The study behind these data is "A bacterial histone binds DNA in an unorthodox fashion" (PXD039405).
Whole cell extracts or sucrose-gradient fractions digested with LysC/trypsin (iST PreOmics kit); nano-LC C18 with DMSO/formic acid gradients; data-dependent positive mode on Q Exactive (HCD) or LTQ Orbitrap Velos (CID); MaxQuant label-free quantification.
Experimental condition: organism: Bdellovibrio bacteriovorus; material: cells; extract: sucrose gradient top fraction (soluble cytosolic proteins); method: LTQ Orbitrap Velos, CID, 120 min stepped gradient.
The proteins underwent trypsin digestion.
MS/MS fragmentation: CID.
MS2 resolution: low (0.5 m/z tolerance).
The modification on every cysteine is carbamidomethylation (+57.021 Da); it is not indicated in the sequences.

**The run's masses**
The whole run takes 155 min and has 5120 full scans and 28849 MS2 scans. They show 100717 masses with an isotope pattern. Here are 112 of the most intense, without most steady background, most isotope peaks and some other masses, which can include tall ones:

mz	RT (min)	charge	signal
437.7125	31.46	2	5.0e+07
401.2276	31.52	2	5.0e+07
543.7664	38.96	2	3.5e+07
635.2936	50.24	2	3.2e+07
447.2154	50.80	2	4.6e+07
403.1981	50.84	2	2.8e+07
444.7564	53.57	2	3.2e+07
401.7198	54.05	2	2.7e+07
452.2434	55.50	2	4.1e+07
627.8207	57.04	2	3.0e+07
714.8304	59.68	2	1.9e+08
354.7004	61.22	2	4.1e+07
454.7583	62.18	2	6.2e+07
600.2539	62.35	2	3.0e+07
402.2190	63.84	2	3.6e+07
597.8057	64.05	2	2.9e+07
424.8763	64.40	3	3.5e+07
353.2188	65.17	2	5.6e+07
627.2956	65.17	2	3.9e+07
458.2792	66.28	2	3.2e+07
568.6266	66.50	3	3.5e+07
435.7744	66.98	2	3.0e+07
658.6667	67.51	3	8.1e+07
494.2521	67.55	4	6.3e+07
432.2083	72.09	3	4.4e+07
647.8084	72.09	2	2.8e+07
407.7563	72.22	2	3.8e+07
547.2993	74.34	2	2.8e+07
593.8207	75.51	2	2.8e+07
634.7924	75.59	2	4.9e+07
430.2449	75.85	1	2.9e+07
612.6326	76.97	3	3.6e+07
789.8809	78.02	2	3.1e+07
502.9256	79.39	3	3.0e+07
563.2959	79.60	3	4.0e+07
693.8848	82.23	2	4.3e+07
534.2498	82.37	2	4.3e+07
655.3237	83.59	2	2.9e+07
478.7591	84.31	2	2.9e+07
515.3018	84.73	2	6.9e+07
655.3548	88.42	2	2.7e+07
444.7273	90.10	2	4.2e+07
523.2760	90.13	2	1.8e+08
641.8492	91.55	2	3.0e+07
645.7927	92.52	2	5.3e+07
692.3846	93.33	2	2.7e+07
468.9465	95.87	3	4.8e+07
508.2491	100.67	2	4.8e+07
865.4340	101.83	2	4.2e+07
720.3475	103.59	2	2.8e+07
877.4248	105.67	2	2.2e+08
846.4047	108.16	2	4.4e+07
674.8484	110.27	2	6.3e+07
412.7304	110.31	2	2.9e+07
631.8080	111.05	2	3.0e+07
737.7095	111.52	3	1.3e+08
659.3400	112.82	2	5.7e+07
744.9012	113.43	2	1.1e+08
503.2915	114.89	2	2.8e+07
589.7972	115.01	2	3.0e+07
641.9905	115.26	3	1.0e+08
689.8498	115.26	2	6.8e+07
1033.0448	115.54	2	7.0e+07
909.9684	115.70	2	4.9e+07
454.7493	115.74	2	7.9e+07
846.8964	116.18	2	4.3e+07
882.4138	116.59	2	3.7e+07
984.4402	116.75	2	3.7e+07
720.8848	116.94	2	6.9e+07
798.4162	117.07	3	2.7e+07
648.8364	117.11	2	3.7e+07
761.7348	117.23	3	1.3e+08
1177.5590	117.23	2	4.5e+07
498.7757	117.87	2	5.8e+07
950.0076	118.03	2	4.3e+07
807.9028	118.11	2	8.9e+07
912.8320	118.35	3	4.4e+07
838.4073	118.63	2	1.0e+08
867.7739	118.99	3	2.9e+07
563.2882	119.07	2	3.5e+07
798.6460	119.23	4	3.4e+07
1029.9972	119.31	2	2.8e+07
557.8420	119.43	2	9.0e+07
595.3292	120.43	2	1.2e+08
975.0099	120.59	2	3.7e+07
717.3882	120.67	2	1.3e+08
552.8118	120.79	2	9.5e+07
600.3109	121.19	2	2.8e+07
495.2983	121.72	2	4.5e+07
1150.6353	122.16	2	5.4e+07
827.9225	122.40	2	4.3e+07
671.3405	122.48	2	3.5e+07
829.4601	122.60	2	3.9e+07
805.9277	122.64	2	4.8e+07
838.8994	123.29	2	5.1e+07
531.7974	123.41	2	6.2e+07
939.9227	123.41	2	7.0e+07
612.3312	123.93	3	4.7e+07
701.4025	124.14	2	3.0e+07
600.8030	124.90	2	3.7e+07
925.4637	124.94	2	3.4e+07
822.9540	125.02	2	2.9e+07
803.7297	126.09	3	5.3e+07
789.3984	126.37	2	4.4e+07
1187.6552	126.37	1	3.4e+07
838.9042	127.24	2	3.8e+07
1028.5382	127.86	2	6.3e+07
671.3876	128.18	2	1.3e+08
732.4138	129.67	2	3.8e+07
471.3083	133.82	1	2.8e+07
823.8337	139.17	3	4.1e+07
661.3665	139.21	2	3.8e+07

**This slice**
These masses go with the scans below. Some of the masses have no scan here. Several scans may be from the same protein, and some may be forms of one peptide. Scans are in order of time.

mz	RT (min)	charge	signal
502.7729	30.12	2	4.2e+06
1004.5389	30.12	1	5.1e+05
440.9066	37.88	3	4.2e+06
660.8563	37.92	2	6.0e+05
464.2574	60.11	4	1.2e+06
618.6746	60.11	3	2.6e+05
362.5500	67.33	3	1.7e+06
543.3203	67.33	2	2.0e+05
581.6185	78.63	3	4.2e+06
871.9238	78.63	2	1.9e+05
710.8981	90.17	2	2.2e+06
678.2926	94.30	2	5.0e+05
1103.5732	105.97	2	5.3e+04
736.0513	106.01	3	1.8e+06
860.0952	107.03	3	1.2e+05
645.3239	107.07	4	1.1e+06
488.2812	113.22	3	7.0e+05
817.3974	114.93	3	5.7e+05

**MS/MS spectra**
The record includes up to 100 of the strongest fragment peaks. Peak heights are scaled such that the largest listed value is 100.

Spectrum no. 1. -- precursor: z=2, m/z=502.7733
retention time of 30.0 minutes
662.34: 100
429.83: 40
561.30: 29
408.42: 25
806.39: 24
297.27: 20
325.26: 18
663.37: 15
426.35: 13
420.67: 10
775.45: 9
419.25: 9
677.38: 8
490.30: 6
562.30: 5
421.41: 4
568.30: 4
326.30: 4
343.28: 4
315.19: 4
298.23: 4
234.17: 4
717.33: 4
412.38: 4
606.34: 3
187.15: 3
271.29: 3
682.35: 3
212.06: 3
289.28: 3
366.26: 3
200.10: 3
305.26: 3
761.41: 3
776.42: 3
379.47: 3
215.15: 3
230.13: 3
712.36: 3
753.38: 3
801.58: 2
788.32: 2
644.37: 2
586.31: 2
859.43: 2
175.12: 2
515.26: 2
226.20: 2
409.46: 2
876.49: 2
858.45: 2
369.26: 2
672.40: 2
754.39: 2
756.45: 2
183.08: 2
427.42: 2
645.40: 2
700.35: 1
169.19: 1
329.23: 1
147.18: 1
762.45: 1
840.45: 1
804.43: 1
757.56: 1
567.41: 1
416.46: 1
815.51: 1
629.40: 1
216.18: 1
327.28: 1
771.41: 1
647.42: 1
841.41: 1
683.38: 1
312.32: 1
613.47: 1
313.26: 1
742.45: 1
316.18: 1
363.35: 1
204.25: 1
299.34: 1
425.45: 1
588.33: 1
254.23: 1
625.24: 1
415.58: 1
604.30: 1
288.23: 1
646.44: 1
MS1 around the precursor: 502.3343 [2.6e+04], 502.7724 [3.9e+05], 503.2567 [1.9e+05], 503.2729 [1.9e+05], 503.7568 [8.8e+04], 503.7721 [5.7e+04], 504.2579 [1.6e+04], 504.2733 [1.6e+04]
Peak assignments: y2 234.17; y3 305.26; y4 419.25; y5 490.30; y6 561.30; y7 662.34; y8 775.45; b3 230.13; b4 343.28; b6 515.26; b7 586.31; y7-H2O 644.37; y9-NH3 859.43; y9-H2O²⁺ 429.83; b3-H2O 212.06; b4-H2O 325.26; b5-H2O 426.35; b7-H2O 568.30; b8-H2O 682.35; b9-H2O 753.38; a4 315.19; b5-H2O isotope 427.42; y6 isotope 562.30; y7 isotope 663.37; y8 isotope 776.42
Interpretation: AGTITAANASK, 99%
From: Probable acetyl-CoA acetyltransferase (Bd2095, Q6MLB9)

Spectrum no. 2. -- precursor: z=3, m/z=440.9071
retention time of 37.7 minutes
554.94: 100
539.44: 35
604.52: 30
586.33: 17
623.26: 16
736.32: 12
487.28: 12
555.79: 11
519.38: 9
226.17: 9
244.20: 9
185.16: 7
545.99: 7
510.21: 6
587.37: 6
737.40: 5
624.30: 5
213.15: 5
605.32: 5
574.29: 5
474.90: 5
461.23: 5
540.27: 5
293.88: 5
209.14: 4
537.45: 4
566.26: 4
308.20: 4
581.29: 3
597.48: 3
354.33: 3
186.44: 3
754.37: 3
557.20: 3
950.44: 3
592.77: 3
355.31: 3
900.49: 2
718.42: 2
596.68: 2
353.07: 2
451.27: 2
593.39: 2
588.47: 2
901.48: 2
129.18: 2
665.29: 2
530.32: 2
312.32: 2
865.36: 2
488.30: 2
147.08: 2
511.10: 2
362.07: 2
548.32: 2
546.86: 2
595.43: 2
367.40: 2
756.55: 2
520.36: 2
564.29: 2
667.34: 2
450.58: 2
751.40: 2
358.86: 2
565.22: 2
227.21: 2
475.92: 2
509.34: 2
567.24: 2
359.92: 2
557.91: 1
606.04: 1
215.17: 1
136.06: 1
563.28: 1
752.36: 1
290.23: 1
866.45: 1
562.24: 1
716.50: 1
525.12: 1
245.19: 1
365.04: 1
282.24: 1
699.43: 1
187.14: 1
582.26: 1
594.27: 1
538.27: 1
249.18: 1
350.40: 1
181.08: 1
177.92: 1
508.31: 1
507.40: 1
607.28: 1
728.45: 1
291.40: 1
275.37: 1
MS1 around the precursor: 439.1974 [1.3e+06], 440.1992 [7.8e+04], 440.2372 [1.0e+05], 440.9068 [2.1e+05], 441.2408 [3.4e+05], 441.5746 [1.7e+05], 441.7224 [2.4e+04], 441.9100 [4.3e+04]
Peak assignments: y2 244.20; y4 510.21; y5 581.29; y8 900.49; y9²⁺ 519.38; y10²⁺ 554.94; y11²⁺ 604.52; b2 213.15; b6 593.39; b9²⁺ 474.90; b10²⁺ 539.44; y1-H2O 129.18; y2-H2O 226.17; a2 185.16; y4 isotope 511.10; y5 isotope 582.26; b6 isotope 594.27
Interpretation: IVAHATFAHEPK, 99%
From: Probable acetyl-CoA acetyltransferase (Bd2095, Q6MLB9)

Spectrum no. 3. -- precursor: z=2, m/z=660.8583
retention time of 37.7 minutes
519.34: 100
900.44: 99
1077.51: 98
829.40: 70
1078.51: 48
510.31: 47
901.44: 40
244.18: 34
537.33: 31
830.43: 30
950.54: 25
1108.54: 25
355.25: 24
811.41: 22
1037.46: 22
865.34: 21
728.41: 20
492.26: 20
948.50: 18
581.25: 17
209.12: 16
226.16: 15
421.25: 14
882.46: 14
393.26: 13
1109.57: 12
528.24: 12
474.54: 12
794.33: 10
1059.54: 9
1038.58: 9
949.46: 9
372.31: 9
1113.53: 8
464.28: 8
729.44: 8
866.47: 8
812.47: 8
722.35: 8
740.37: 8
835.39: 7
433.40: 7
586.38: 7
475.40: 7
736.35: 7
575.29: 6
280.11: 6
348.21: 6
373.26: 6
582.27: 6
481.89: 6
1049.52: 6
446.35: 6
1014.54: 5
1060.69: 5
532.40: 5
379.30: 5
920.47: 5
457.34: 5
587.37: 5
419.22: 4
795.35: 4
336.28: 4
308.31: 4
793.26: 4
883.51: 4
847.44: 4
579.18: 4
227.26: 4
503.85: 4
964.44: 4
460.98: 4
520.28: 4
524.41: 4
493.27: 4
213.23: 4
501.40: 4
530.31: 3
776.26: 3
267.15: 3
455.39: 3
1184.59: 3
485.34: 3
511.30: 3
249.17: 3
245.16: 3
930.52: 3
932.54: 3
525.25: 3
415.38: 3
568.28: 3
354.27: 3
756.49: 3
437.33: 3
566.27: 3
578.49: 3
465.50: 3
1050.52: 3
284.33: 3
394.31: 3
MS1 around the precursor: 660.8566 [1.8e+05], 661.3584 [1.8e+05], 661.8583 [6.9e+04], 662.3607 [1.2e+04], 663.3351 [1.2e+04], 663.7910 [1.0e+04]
The same neutral mass as scan 2, in a different charge state and at about the same time. The peaks in common include that scan's b2, y2, y4, y5, y8 and y9²⁺.
Peak assignments: y2 244.18; y4 510.31; y5 581.25; y6 728.41; y7 829.40; y8 900.44; y9 1037.46; y9²⁺ 519.34; y10 1108.54; b2 213.23; b3 284.33; b4 421.25; b5 492.26; b7 740.37; b8 811.41; b9 948.50; b10 1077.51; y2-H2O 226.16; y3-H2O 355.25; y8-H2O 882.46; b6-H2O 575.29; b7-H2O 722.35; b9-H2O 930.52; b10-H2O 1059.54; a4 393.26; a5 464.28; a9 920.47; a10 1049.52; y4 isotope 511.30; y5 isotope 582.27; y6 isotope 729.44; y7 isotope 830.43; y8 isotope 901.44; b9 isotope 949.46; y9 isotope 1038.58; b10-H2O isotope 1060.69; b10 isotope 1078.51; y10 isotope 1109.57
Interpretation: IVAHATFAHEPK, 99%
From: Probable acetyl-CoA acetyltransferase (Bd2095, Q6MLB9)

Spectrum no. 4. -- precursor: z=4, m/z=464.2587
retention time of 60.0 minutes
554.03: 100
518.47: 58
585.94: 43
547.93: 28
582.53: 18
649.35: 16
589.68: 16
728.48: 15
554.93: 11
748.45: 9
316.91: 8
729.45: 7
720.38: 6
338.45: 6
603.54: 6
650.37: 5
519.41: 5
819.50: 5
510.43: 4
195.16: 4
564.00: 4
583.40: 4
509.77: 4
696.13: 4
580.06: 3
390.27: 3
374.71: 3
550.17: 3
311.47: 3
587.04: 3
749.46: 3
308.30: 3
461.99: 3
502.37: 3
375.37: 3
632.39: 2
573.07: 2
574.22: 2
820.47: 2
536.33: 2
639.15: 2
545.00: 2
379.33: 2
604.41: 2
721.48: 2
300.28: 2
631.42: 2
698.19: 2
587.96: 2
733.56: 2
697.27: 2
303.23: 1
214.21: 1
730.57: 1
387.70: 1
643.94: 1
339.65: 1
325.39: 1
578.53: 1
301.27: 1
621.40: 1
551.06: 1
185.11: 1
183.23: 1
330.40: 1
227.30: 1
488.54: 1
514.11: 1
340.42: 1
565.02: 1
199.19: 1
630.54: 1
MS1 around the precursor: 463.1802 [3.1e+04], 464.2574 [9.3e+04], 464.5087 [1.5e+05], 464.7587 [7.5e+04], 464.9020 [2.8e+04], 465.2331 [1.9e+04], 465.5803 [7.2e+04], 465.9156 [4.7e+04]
Peak assignments: y4 390.27; y8 728.48; y10²⁺ 461.99; y11²⁺ 518.47; y12²⁺ 554.03; y14²⁺ 639.15; y16²⁺ 696.13; y18³⁺ 547.93; y19³⁺ 585.94; b7 649.35; b8 748.45; b8²⁺ 374.71; b9 819.50; b12²⁺ 564.00; b7-NH3 632.39; b7 isotope 650.37; y8 isotope 729.45; b8 isotope 749.46; b9 isotope 820.47
Interpretation: VNIHGGAVAIGHPIGASGAR, 99%
From: Probable acetyl-CoA acetyltransferase (Bd2095, Q6MLB9)

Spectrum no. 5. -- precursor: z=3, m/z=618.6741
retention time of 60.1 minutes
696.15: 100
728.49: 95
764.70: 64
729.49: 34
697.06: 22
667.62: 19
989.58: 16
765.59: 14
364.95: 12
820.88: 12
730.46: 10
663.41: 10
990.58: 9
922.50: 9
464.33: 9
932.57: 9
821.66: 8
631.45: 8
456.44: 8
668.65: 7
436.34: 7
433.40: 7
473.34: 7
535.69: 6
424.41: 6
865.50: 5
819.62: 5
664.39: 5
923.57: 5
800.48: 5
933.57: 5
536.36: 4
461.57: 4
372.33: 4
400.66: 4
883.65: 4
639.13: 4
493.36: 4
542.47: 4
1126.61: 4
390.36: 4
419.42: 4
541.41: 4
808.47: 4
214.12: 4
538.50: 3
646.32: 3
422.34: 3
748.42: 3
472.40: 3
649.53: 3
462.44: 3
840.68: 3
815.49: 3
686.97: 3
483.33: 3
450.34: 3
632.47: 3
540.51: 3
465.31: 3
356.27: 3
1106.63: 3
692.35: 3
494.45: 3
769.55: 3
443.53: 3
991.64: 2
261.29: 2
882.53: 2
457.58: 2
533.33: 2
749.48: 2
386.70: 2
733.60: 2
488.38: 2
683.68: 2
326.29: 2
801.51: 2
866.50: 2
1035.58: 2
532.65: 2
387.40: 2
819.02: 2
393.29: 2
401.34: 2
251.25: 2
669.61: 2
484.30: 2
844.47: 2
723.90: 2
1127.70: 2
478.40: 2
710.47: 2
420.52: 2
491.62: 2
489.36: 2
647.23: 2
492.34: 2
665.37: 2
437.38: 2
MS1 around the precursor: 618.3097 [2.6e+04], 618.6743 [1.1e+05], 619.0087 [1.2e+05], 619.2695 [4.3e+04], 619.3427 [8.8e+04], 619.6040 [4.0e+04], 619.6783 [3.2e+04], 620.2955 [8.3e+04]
Same neutral mass as scan 4, in a different charge state and at about the same time. The peaks in common include that scan's b8, y8 and y16²⁺.
Peak assignments: y8 728.49; y8²⁺ 364.95; y9 865.50; y10 922.50; y11 1035.58; y12 1106.63; y15²⁺ 667.62; y16²⁺ 696.15; y17²⁺ 764.70; y18²⁺ 820.88; b2 214.12; b4 464.33; b8 748.42; b10 932.57; b11 989.58; b12 1126.61; y8-H2O 710.47; b4 isotope 465.31; y8 isotope 729.49; y9 isotope 866.50; y10 isotope 923.57; b10 isotope 933.57; b11 isotope 990.58; b12 isotope 1127.70
Interpretation: VNIHGGAVAIGHPIGASGAR, 99%
From: Probable acetyl-CoA acetyltransferase (Bd2095, Q6MLB9)

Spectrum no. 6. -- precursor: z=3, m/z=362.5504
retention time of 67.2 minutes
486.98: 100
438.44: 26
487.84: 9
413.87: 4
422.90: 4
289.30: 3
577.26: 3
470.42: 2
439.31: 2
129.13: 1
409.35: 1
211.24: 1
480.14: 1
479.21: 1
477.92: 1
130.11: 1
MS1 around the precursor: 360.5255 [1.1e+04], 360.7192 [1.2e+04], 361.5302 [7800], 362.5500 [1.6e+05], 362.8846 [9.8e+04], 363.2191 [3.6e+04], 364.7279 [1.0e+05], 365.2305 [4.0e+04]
Peak assignments: y5 577.26; y5²⁺ 289.30; y8²⁺ 438.44; y9²⁺ 486.98; b9²⁺ 470.42
Interpretation: IPGLKPAFDK, 99%
From: Probable acetyl-CoA acetyltransferase (Bd2095, Q6MLB9)

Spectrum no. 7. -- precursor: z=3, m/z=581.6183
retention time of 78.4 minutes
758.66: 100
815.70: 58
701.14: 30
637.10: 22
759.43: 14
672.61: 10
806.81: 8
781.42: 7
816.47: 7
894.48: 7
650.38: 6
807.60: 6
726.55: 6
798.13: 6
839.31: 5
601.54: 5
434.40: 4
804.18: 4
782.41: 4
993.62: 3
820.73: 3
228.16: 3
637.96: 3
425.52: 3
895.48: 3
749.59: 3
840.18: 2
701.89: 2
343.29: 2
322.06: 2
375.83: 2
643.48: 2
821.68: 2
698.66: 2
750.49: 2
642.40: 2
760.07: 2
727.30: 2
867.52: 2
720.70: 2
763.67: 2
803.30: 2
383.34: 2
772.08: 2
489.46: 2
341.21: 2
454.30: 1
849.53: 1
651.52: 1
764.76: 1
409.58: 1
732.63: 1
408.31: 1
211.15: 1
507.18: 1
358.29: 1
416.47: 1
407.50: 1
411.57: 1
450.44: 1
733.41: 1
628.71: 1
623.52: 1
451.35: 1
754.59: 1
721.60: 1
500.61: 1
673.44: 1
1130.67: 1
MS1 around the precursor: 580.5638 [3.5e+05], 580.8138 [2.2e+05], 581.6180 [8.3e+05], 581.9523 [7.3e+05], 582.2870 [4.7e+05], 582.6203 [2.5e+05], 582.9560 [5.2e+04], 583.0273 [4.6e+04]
Peak assignments: y4 434.40; y6 650.38; y7 781.42; y8 894.48; y9 993.62; y11²⁺ 601.54; y12²⁺ 637.10; y13²⁺ 672.61; y14²⁺ 701.14; y15²⁺ 758.66; y16²⁺ 815.70; b2 228.16; b3 343.29; b9²⁺ 425.52; y15-H2O²⁺ 749.59; y6 isotope 651.52; y7 isotope 782.41; y8 isotope 895.48
Interpretation: INDGAAAHVLMSESEAK, 99%
From: Probable acetyl-CoA acetyltransferase (Bd2095, Q6MLB9)

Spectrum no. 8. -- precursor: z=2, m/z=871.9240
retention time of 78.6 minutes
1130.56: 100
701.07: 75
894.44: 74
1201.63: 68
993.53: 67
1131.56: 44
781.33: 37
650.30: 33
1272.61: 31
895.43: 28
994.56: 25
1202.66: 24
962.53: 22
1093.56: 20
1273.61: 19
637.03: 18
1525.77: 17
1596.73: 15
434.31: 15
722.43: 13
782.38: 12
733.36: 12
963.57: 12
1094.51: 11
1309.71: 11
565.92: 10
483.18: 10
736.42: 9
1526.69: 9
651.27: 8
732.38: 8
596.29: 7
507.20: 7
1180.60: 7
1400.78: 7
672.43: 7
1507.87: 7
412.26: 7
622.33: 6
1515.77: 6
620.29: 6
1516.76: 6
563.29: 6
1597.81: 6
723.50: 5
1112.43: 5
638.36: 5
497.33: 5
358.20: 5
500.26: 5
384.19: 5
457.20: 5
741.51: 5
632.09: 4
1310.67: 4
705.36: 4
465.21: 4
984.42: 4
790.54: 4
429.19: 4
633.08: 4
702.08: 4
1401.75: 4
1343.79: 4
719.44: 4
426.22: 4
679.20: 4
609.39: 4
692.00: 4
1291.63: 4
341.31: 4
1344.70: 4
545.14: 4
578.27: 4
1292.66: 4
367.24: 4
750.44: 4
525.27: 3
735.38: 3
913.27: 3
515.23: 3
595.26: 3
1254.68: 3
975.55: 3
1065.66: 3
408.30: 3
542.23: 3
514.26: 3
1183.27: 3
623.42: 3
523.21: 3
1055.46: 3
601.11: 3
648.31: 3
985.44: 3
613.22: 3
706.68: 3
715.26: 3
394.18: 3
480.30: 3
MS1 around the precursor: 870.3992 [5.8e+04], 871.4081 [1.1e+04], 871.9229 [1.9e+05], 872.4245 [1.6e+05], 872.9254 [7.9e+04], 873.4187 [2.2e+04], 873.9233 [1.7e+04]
The same neutral mass as scan 7, at another charge and at about the same time. The peaks in common include scan 7's y4, y6, y7, y8, y9, y12²⁺ and y14²⁺.
Peak assignments: y4 434.31; y5 563.29; y6 650.30; y7 781.33; y8 894.44; y9 993.53; y10 1130.56; y10²⁺ 565.92; y11 1201.63; y12 1272.61; y12²⁺ 637.03; y13 1343.79; y14 1400.78; y14²⁺ 701.07; y15 1515.77; b6 542.23; b7 613.22; b8 750.44; b10 962.53; b11 1093.56; b12 1180.60; b13 1309.71; b15 1525.77; b16 1596.73; y9-H2O 975.55; y12-H2O 1254.68; b6-NH3 525.27; b7-H2O 595.26; b7-NH3 596.29; b8-H2O 732.38; b8-NH3 733.36; b13-H2O 1291.63; a6 514.26; a8 722.43; y6 isotope 651.27; y7 isotope 782.38; y8 isotope 895.43; b10 isotope 963.57; y9 isotope 994.56; b11 isotope 1094.51; y10 isotope 1131.56; y11 isotope 1202.66; y12 isotope 1273.61; b13 isotope 1310.67; y13 isotope 1344.70; y14 isotope 1401.75; y15 isotope 1516.76; b15 isotope 1526.69; b16 isotope 1597.81
Interpretation: INDGAAAHVLMSESEAK, 99%
From: Probable acetyl-CoA acetyltransferase (Bd2095, Q6MLB9)

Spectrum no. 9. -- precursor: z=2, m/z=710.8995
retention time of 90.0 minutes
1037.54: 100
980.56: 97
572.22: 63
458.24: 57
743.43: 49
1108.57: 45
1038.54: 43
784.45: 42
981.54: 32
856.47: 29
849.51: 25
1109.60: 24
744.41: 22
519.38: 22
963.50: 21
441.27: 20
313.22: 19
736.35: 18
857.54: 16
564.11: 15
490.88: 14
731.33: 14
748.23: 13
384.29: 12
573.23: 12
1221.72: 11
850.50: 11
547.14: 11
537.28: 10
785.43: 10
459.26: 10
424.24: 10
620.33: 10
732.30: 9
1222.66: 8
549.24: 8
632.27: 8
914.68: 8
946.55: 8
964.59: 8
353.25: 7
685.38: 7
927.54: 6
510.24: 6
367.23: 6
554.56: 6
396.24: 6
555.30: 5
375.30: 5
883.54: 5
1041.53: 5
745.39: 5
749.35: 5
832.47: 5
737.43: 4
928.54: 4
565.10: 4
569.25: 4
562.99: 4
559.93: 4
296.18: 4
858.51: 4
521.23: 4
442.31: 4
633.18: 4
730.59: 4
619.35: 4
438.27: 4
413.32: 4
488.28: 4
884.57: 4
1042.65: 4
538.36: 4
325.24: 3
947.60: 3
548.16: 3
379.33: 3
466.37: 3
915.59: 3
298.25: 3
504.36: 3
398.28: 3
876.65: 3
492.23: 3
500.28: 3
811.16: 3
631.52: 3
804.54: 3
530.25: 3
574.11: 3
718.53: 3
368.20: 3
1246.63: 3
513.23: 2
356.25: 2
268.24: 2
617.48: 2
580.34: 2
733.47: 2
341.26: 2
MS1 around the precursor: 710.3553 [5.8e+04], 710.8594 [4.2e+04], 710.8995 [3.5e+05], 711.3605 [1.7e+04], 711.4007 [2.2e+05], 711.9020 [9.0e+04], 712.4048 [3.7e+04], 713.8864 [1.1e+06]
Peak assignments: y4 458.24; y5 572.22; y6 685.38; y7 784.45; y8 883.54; y9 980.56; y9²⁺ 490.88; y10 1037.54; y10²⁺ 519.38; y11 1108.57; y12 1221.72; b3 313.22; b4 384.29; b5 441.27; b8 736.35; b9 849.51; b13 1246.63; b3-NH3 296.18; b4-NH3 367.23; b5-NH3 424.24; b6-NH3 521.23; b7-H2O 619.35; b7-NH3 620.33; b9-NH3 832.47; b10-NH3 946.55; a4 356.25; a5 413.32; b10 or y9-NH3 963.50; y4 isotope 459.26; y5 isotope 573.23; b8 isotope 737.43; y7 isotope 785.43; b9 isotope 850.50; y8 isotope 884.57; b10-NH3 isotope 947.60; y9 isotope 981.54; y10 isotope 1038.54; y11 isotope 1109.60; y12 isotope 1222.66
Interpretation: AQLAGPVVLNPGER, 99%
From: Deoxyuridine 5'-triphosphate nucleotidohydrolase (dut, P61906)

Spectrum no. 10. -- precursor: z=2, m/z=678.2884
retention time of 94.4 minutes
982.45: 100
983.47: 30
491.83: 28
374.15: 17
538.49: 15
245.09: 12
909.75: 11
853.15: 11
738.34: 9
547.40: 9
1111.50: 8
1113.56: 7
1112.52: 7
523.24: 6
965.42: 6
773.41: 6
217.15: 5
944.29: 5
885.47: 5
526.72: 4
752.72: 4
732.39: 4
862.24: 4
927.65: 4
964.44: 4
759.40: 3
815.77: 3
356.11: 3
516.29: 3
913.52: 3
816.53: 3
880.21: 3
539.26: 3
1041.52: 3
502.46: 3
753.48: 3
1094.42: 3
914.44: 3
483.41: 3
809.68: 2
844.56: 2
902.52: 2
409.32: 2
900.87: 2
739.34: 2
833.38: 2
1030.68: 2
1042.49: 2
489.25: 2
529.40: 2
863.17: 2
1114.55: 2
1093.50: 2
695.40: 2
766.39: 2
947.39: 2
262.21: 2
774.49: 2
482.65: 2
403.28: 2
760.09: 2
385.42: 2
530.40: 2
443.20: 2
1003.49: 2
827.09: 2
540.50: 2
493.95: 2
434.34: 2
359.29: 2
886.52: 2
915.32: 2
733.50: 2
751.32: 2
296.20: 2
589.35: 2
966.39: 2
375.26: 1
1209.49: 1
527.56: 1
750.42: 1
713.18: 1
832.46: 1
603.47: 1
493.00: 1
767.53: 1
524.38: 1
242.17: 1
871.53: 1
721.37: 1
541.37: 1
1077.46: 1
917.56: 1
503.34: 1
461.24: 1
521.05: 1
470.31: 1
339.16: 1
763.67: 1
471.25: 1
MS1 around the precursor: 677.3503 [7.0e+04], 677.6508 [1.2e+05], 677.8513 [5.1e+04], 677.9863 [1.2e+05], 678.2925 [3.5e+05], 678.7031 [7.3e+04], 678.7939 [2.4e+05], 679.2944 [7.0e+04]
Peak assignments: y3 409.32; y4 523.24; y6 738.34; y7 885.47; y8 982.45; y8²⁺ 491.83; y9 1111.50; b2 245.09; b3 374.15; b6 732.39; b7 833.38; b9 1094.42; y8-H2O 964.44; y8-NH3 965.42; y9-H2O 1093.50; y9-H2O²⁺ 547.40; b3-H2O 356.11; a2 217.15; b3 isotope 375.26; y4 isotope 524.38; b6 isotope 733.50; y6 isotope 739.34; y7 isotope 886.52; y8-NH3 isotope 966.39; y8 isotope 983.47; y9 isotope 1112.52
Interpretation: DEEPFNTNFDK, 99%
From: Probable acetyl-CoA acetyltransferase (Bd2095, Q6MLB9)

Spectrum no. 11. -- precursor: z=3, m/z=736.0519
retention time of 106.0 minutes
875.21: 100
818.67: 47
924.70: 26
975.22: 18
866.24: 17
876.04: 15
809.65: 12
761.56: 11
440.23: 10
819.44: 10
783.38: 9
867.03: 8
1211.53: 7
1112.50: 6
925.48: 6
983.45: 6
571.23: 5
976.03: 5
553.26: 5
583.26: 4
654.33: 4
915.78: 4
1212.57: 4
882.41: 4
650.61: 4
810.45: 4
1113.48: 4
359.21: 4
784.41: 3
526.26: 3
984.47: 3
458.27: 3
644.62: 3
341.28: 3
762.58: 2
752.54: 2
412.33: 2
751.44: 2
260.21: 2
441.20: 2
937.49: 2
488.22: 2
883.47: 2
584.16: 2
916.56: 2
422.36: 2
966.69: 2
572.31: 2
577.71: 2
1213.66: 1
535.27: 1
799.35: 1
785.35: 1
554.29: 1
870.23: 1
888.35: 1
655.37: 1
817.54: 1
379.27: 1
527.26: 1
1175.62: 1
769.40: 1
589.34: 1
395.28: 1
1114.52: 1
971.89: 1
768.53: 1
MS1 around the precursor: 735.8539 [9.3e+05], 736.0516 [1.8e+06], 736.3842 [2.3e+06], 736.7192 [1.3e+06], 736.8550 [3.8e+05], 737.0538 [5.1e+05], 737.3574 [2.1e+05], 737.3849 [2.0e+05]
Peak assignments: y6 751.44; y8 937.49; y10²⁺ 583.26; y14²⁺ 761.56; y15²⁺ 818.67; y16²⁺ 875.21; y17²⁺ 924.70; y18²⁺ 975.22; b4 359.21; b5 458.27; b4-H2O 341.28; b5-H2O 440.23; b6-H2O 553.26; y15-H2O²⁺ or b16²⁺ 809.65; y7 or y16-H2O²⁺ 866.24; b5-H2O isotope 441.20; b6-H2O isotope 554.29
Interpretation: SGLTVLNTPGTIDADYRGEVK, 99%
From: Deoxyuridine 5'-triphosphate nucleotidohydrolase (dut, P61906)

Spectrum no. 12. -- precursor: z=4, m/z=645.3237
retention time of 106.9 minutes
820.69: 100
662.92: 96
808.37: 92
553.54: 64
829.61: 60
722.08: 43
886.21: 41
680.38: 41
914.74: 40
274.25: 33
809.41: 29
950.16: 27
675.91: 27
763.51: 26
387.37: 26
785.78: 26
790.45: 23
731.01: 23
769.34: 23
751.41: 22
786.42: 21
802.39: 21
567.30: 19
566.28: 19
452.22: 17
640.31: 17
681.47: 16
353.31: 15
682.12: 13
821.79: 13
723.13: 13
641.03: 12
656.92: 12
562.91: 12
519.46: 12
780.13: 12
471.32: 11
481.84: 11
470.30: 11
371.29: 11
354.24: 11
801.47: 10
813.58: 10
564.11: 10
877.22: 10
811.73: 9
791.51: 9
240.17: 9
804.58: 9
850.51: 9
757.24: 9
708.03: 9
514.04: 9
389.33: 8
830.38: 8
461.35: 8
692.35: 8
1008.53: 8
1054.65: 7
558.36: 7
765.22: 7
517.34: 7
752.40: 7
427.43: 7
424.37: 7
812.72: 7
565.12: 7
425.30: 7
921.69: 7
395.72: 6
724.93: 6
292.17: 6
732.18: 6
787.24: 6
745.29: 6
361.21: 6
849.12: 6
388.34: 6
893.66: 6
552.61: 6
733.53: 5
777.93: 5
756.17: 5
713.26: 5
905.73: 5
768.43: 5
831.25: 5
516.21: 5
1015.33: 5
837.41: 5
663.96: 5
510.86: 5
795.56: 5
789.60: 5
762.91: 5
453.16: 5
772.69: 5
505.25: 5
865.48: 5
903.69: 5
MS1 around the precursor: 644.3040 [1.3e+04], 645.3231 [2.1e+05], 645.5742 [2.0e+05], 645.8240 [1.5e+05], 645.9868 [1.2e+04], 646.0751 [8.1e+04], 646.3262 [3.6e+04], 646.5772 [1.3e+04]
Peak assignments: y2 274.25; y3 389.33; y6 680.38; y7 751.41; y8 808.37; y9²⁺ 461.35; y10 1008.53; y14²⁺ 762.91; b3 371.29; b8²⁺ 471.32; b9 1054.65; b11²⁺ 640.31; b12²⁺ 722.08; b14²⁺ 829.61; b14³⁺ 553.54; b15²⁺ 886.21; b16²⁺ 914.74; b17²⁺ 950.16; b18³⁺ 662.92; y8-H2O 790.45; b6 or b21³⁺ 769.34; y16²⁺ or b15-H2O²⁺ 877.22; y6 isotope 681.47; y8-H2O isotope 791.51
Interpretation: KLENFHGDLPQYQSLGASGFDVR, 99%
From: Deoxyuridine 5'-triphosphate nucleotidohydrolase (dut, P61906)

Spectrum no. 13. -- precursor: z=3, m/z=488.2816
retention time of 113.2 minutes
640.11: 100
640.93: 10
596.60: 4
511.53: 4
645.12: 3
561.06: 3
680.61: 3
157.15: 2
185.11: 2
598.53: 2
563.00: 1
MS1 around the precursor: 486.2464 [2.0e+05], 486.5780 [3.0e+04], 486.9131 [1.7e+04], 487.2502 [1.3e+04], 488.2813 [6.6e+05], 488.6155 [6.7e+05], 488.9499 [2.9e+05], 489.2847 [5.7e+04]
Peak assignments: y10²⁺ 596.60; y11²⁺ 640.11; b2 185.11; a2 157.15
Interpretation: ALSKPDKYADVKK, 50% or something unlisted, 50%
From: Putative transposase InsK for insertion sequence element IS150 (insK, P19769, Escherichia coli), if the peptide is right

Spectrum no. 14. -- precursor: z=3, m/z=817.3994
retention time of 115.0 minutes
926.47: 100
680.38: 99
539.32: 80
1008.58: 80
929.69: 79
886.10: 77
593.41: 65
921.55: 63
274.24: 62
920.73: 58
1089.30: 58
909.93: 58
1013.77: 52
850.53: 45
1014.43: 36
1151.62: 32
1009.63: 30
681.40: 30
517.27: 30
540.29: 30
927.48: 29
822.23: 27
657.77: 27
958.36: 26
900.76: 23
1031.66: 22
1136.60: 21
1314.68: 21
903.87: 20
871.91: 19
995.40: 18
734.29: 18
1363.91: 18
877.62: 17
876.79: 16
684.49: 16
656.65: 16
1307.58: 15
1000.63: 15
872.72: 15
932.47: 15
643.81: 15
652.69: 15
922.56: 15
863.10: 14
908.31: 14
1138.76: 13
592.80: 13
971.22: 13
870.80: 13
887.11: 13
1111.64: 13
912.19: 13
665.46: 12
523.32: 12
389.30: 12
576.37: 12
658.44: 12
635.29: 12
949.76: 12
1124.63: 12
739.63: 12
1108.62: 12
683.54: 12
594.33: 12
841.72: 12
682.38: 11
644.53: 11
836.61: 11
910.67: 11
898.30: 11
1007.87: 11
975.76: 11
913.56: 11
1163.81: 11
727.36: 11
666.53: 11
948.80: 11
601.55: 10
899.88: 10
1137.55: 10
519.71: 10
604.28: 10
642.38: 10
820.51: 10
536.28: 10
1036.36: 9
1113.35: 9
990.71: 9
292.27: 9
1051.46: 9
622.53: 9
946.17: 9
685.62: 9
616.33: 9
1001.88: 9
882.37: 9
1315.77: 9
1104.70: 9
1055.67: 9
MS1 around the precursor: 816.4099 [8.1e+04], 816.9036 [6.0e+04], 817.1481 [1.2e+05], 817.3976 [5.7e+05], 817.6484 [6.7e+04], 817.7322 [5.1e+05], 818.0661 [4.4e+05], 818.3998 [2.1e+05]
Compared with scan 12, the neutral mass is about 128.09 Da lighter. Shared peaks include scan 12's y2, y3, y6 and y10. Moved by the same mass, divided by the ion's charge: that scan's b9 to 926.47 (b8 here), b12²⁺ to 657.77 (b11²⁺ here), b15²⁺ to 822.23 (b14²⁺ here), b16²⁺ to 850.53 (b15²⁺ here), b17²⁺ to 886.10 (b16²⁺ here).
Peak assignments: y2 274.24; y3 389.30; y4 536.28; y5 593.41; y6 680.38; y9 921.55; y10 1008.58; y11 1136.60; y20²⁺ 1104.70; b8 926.47; b10 1151.62; b11 1314.68; b11²⁺ 657.77; b14²⁺ 822.23; b15²⁺ 850.53; b16²⁺ 886.10; b17²⁺ 929.69; b19²⁺ 1031.66; b20²⁺ 1089.30; b21²⁺ 1138.76; b17-H2O²⁺ 920.73; y5-NH3 or b10²⁺ 576.37; y5 isotope 594.33; y6 isotope 681.40; y9 isotope 922.56; b8 isotope 927.48; y10 isotope 1009.63; y11 isotope 1137.55; b11 isotope 1315.77
Interpretation: LENFHGDLPQYQSLGASGFDVR, 99%
From: Deoxyuridine 5'-triphosphate nucleotidohydrolase (dut, P61906)

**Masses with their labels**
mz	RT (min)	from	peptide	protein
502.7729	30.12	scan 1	AGTITAANASK	Probable acetyl-CoA acetyltransferase (Q6MLB9)
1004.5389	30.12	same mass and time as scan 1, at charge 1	AGTITAANASK	Probable acetyl-CoA acetyltransferase (Q6MLB9)
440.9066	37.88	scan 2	IVAHATFAHEPK	Probable acetyl-CoA acetyltransferase (Q6MLB9)
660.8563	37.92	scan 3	IVAHATFAHEPK	Probable acetyl-CoA acetyltransferase (Q6MLB9)
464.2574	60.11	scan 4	VNIHGGAVAIGHPIGASGAR	Probable acetyl-CoA acetyltransferase (Q6MLB9)
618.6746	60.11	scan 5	VNIHGGAVAIGHPIGASGAR	Probable acetyl-CoA acetyltransferase (Q6MLB9)
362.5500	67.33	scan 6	IPGLKPAFDK	Probable acetyl-CoA acetyltransferase (Q6MLB9)
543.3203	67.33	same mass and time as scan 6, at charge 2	IPGLKPAFDK	Probable acetyl-CoA acetyltransferase (Q6MLB9)
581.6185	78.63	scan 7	INDGAAAHVLMSESEAK	Probable acetyl-CoA acetyltransferase (Q6MLB9)
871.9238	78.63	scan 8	INDGAAAHVLMSESEAK	Probable acetyl-CoA acetyltransferase (Q6MLB9)
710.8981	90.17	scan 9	AQLAGPVVLNPGER	dut
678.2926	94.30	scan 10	DEEPFNTNFDK	Probable acetyl-CoA acetyltransferase (Q6MLB9)
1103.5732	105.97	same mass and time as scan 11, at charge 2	SGLTVLNTPGTIDADYRGEVK	dut
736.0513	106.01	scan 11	SGLTVLNTPGTIDADYRGEVK	dut
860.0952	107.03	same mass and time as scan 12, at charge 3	KLENFHGDLPQYQSLGASGFDVR	dut
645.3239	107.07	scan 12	KLENFHGDLPQYQSLGASGFDVR	dut
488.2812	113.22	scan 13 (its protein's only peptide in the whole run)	ALSKPDKYADVKK (uncertain)	insK, if the peptide is right (rests on one peptide)
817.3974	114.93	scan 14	LENFHGDLPQYQSLGASGFDVR	dut

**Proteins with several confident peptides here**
- Scans 1, 2, 3, 4, 5, 6, 7, 8 and 10: 6 peptides of Probable acetyl-CoA acetyltransferase (Bd2095, Q6MLB9). These scans cover residues 216-264, 274-285 and 336-355 of its 391 residues.
- Scans 9, 11, 12 and 14: 4 peptides of Deoxyuridine 5'-triphosphate nucleotidohydrolase (dut, P61906). These scans cover residues 10-46 and 75-95 of its 149 residues.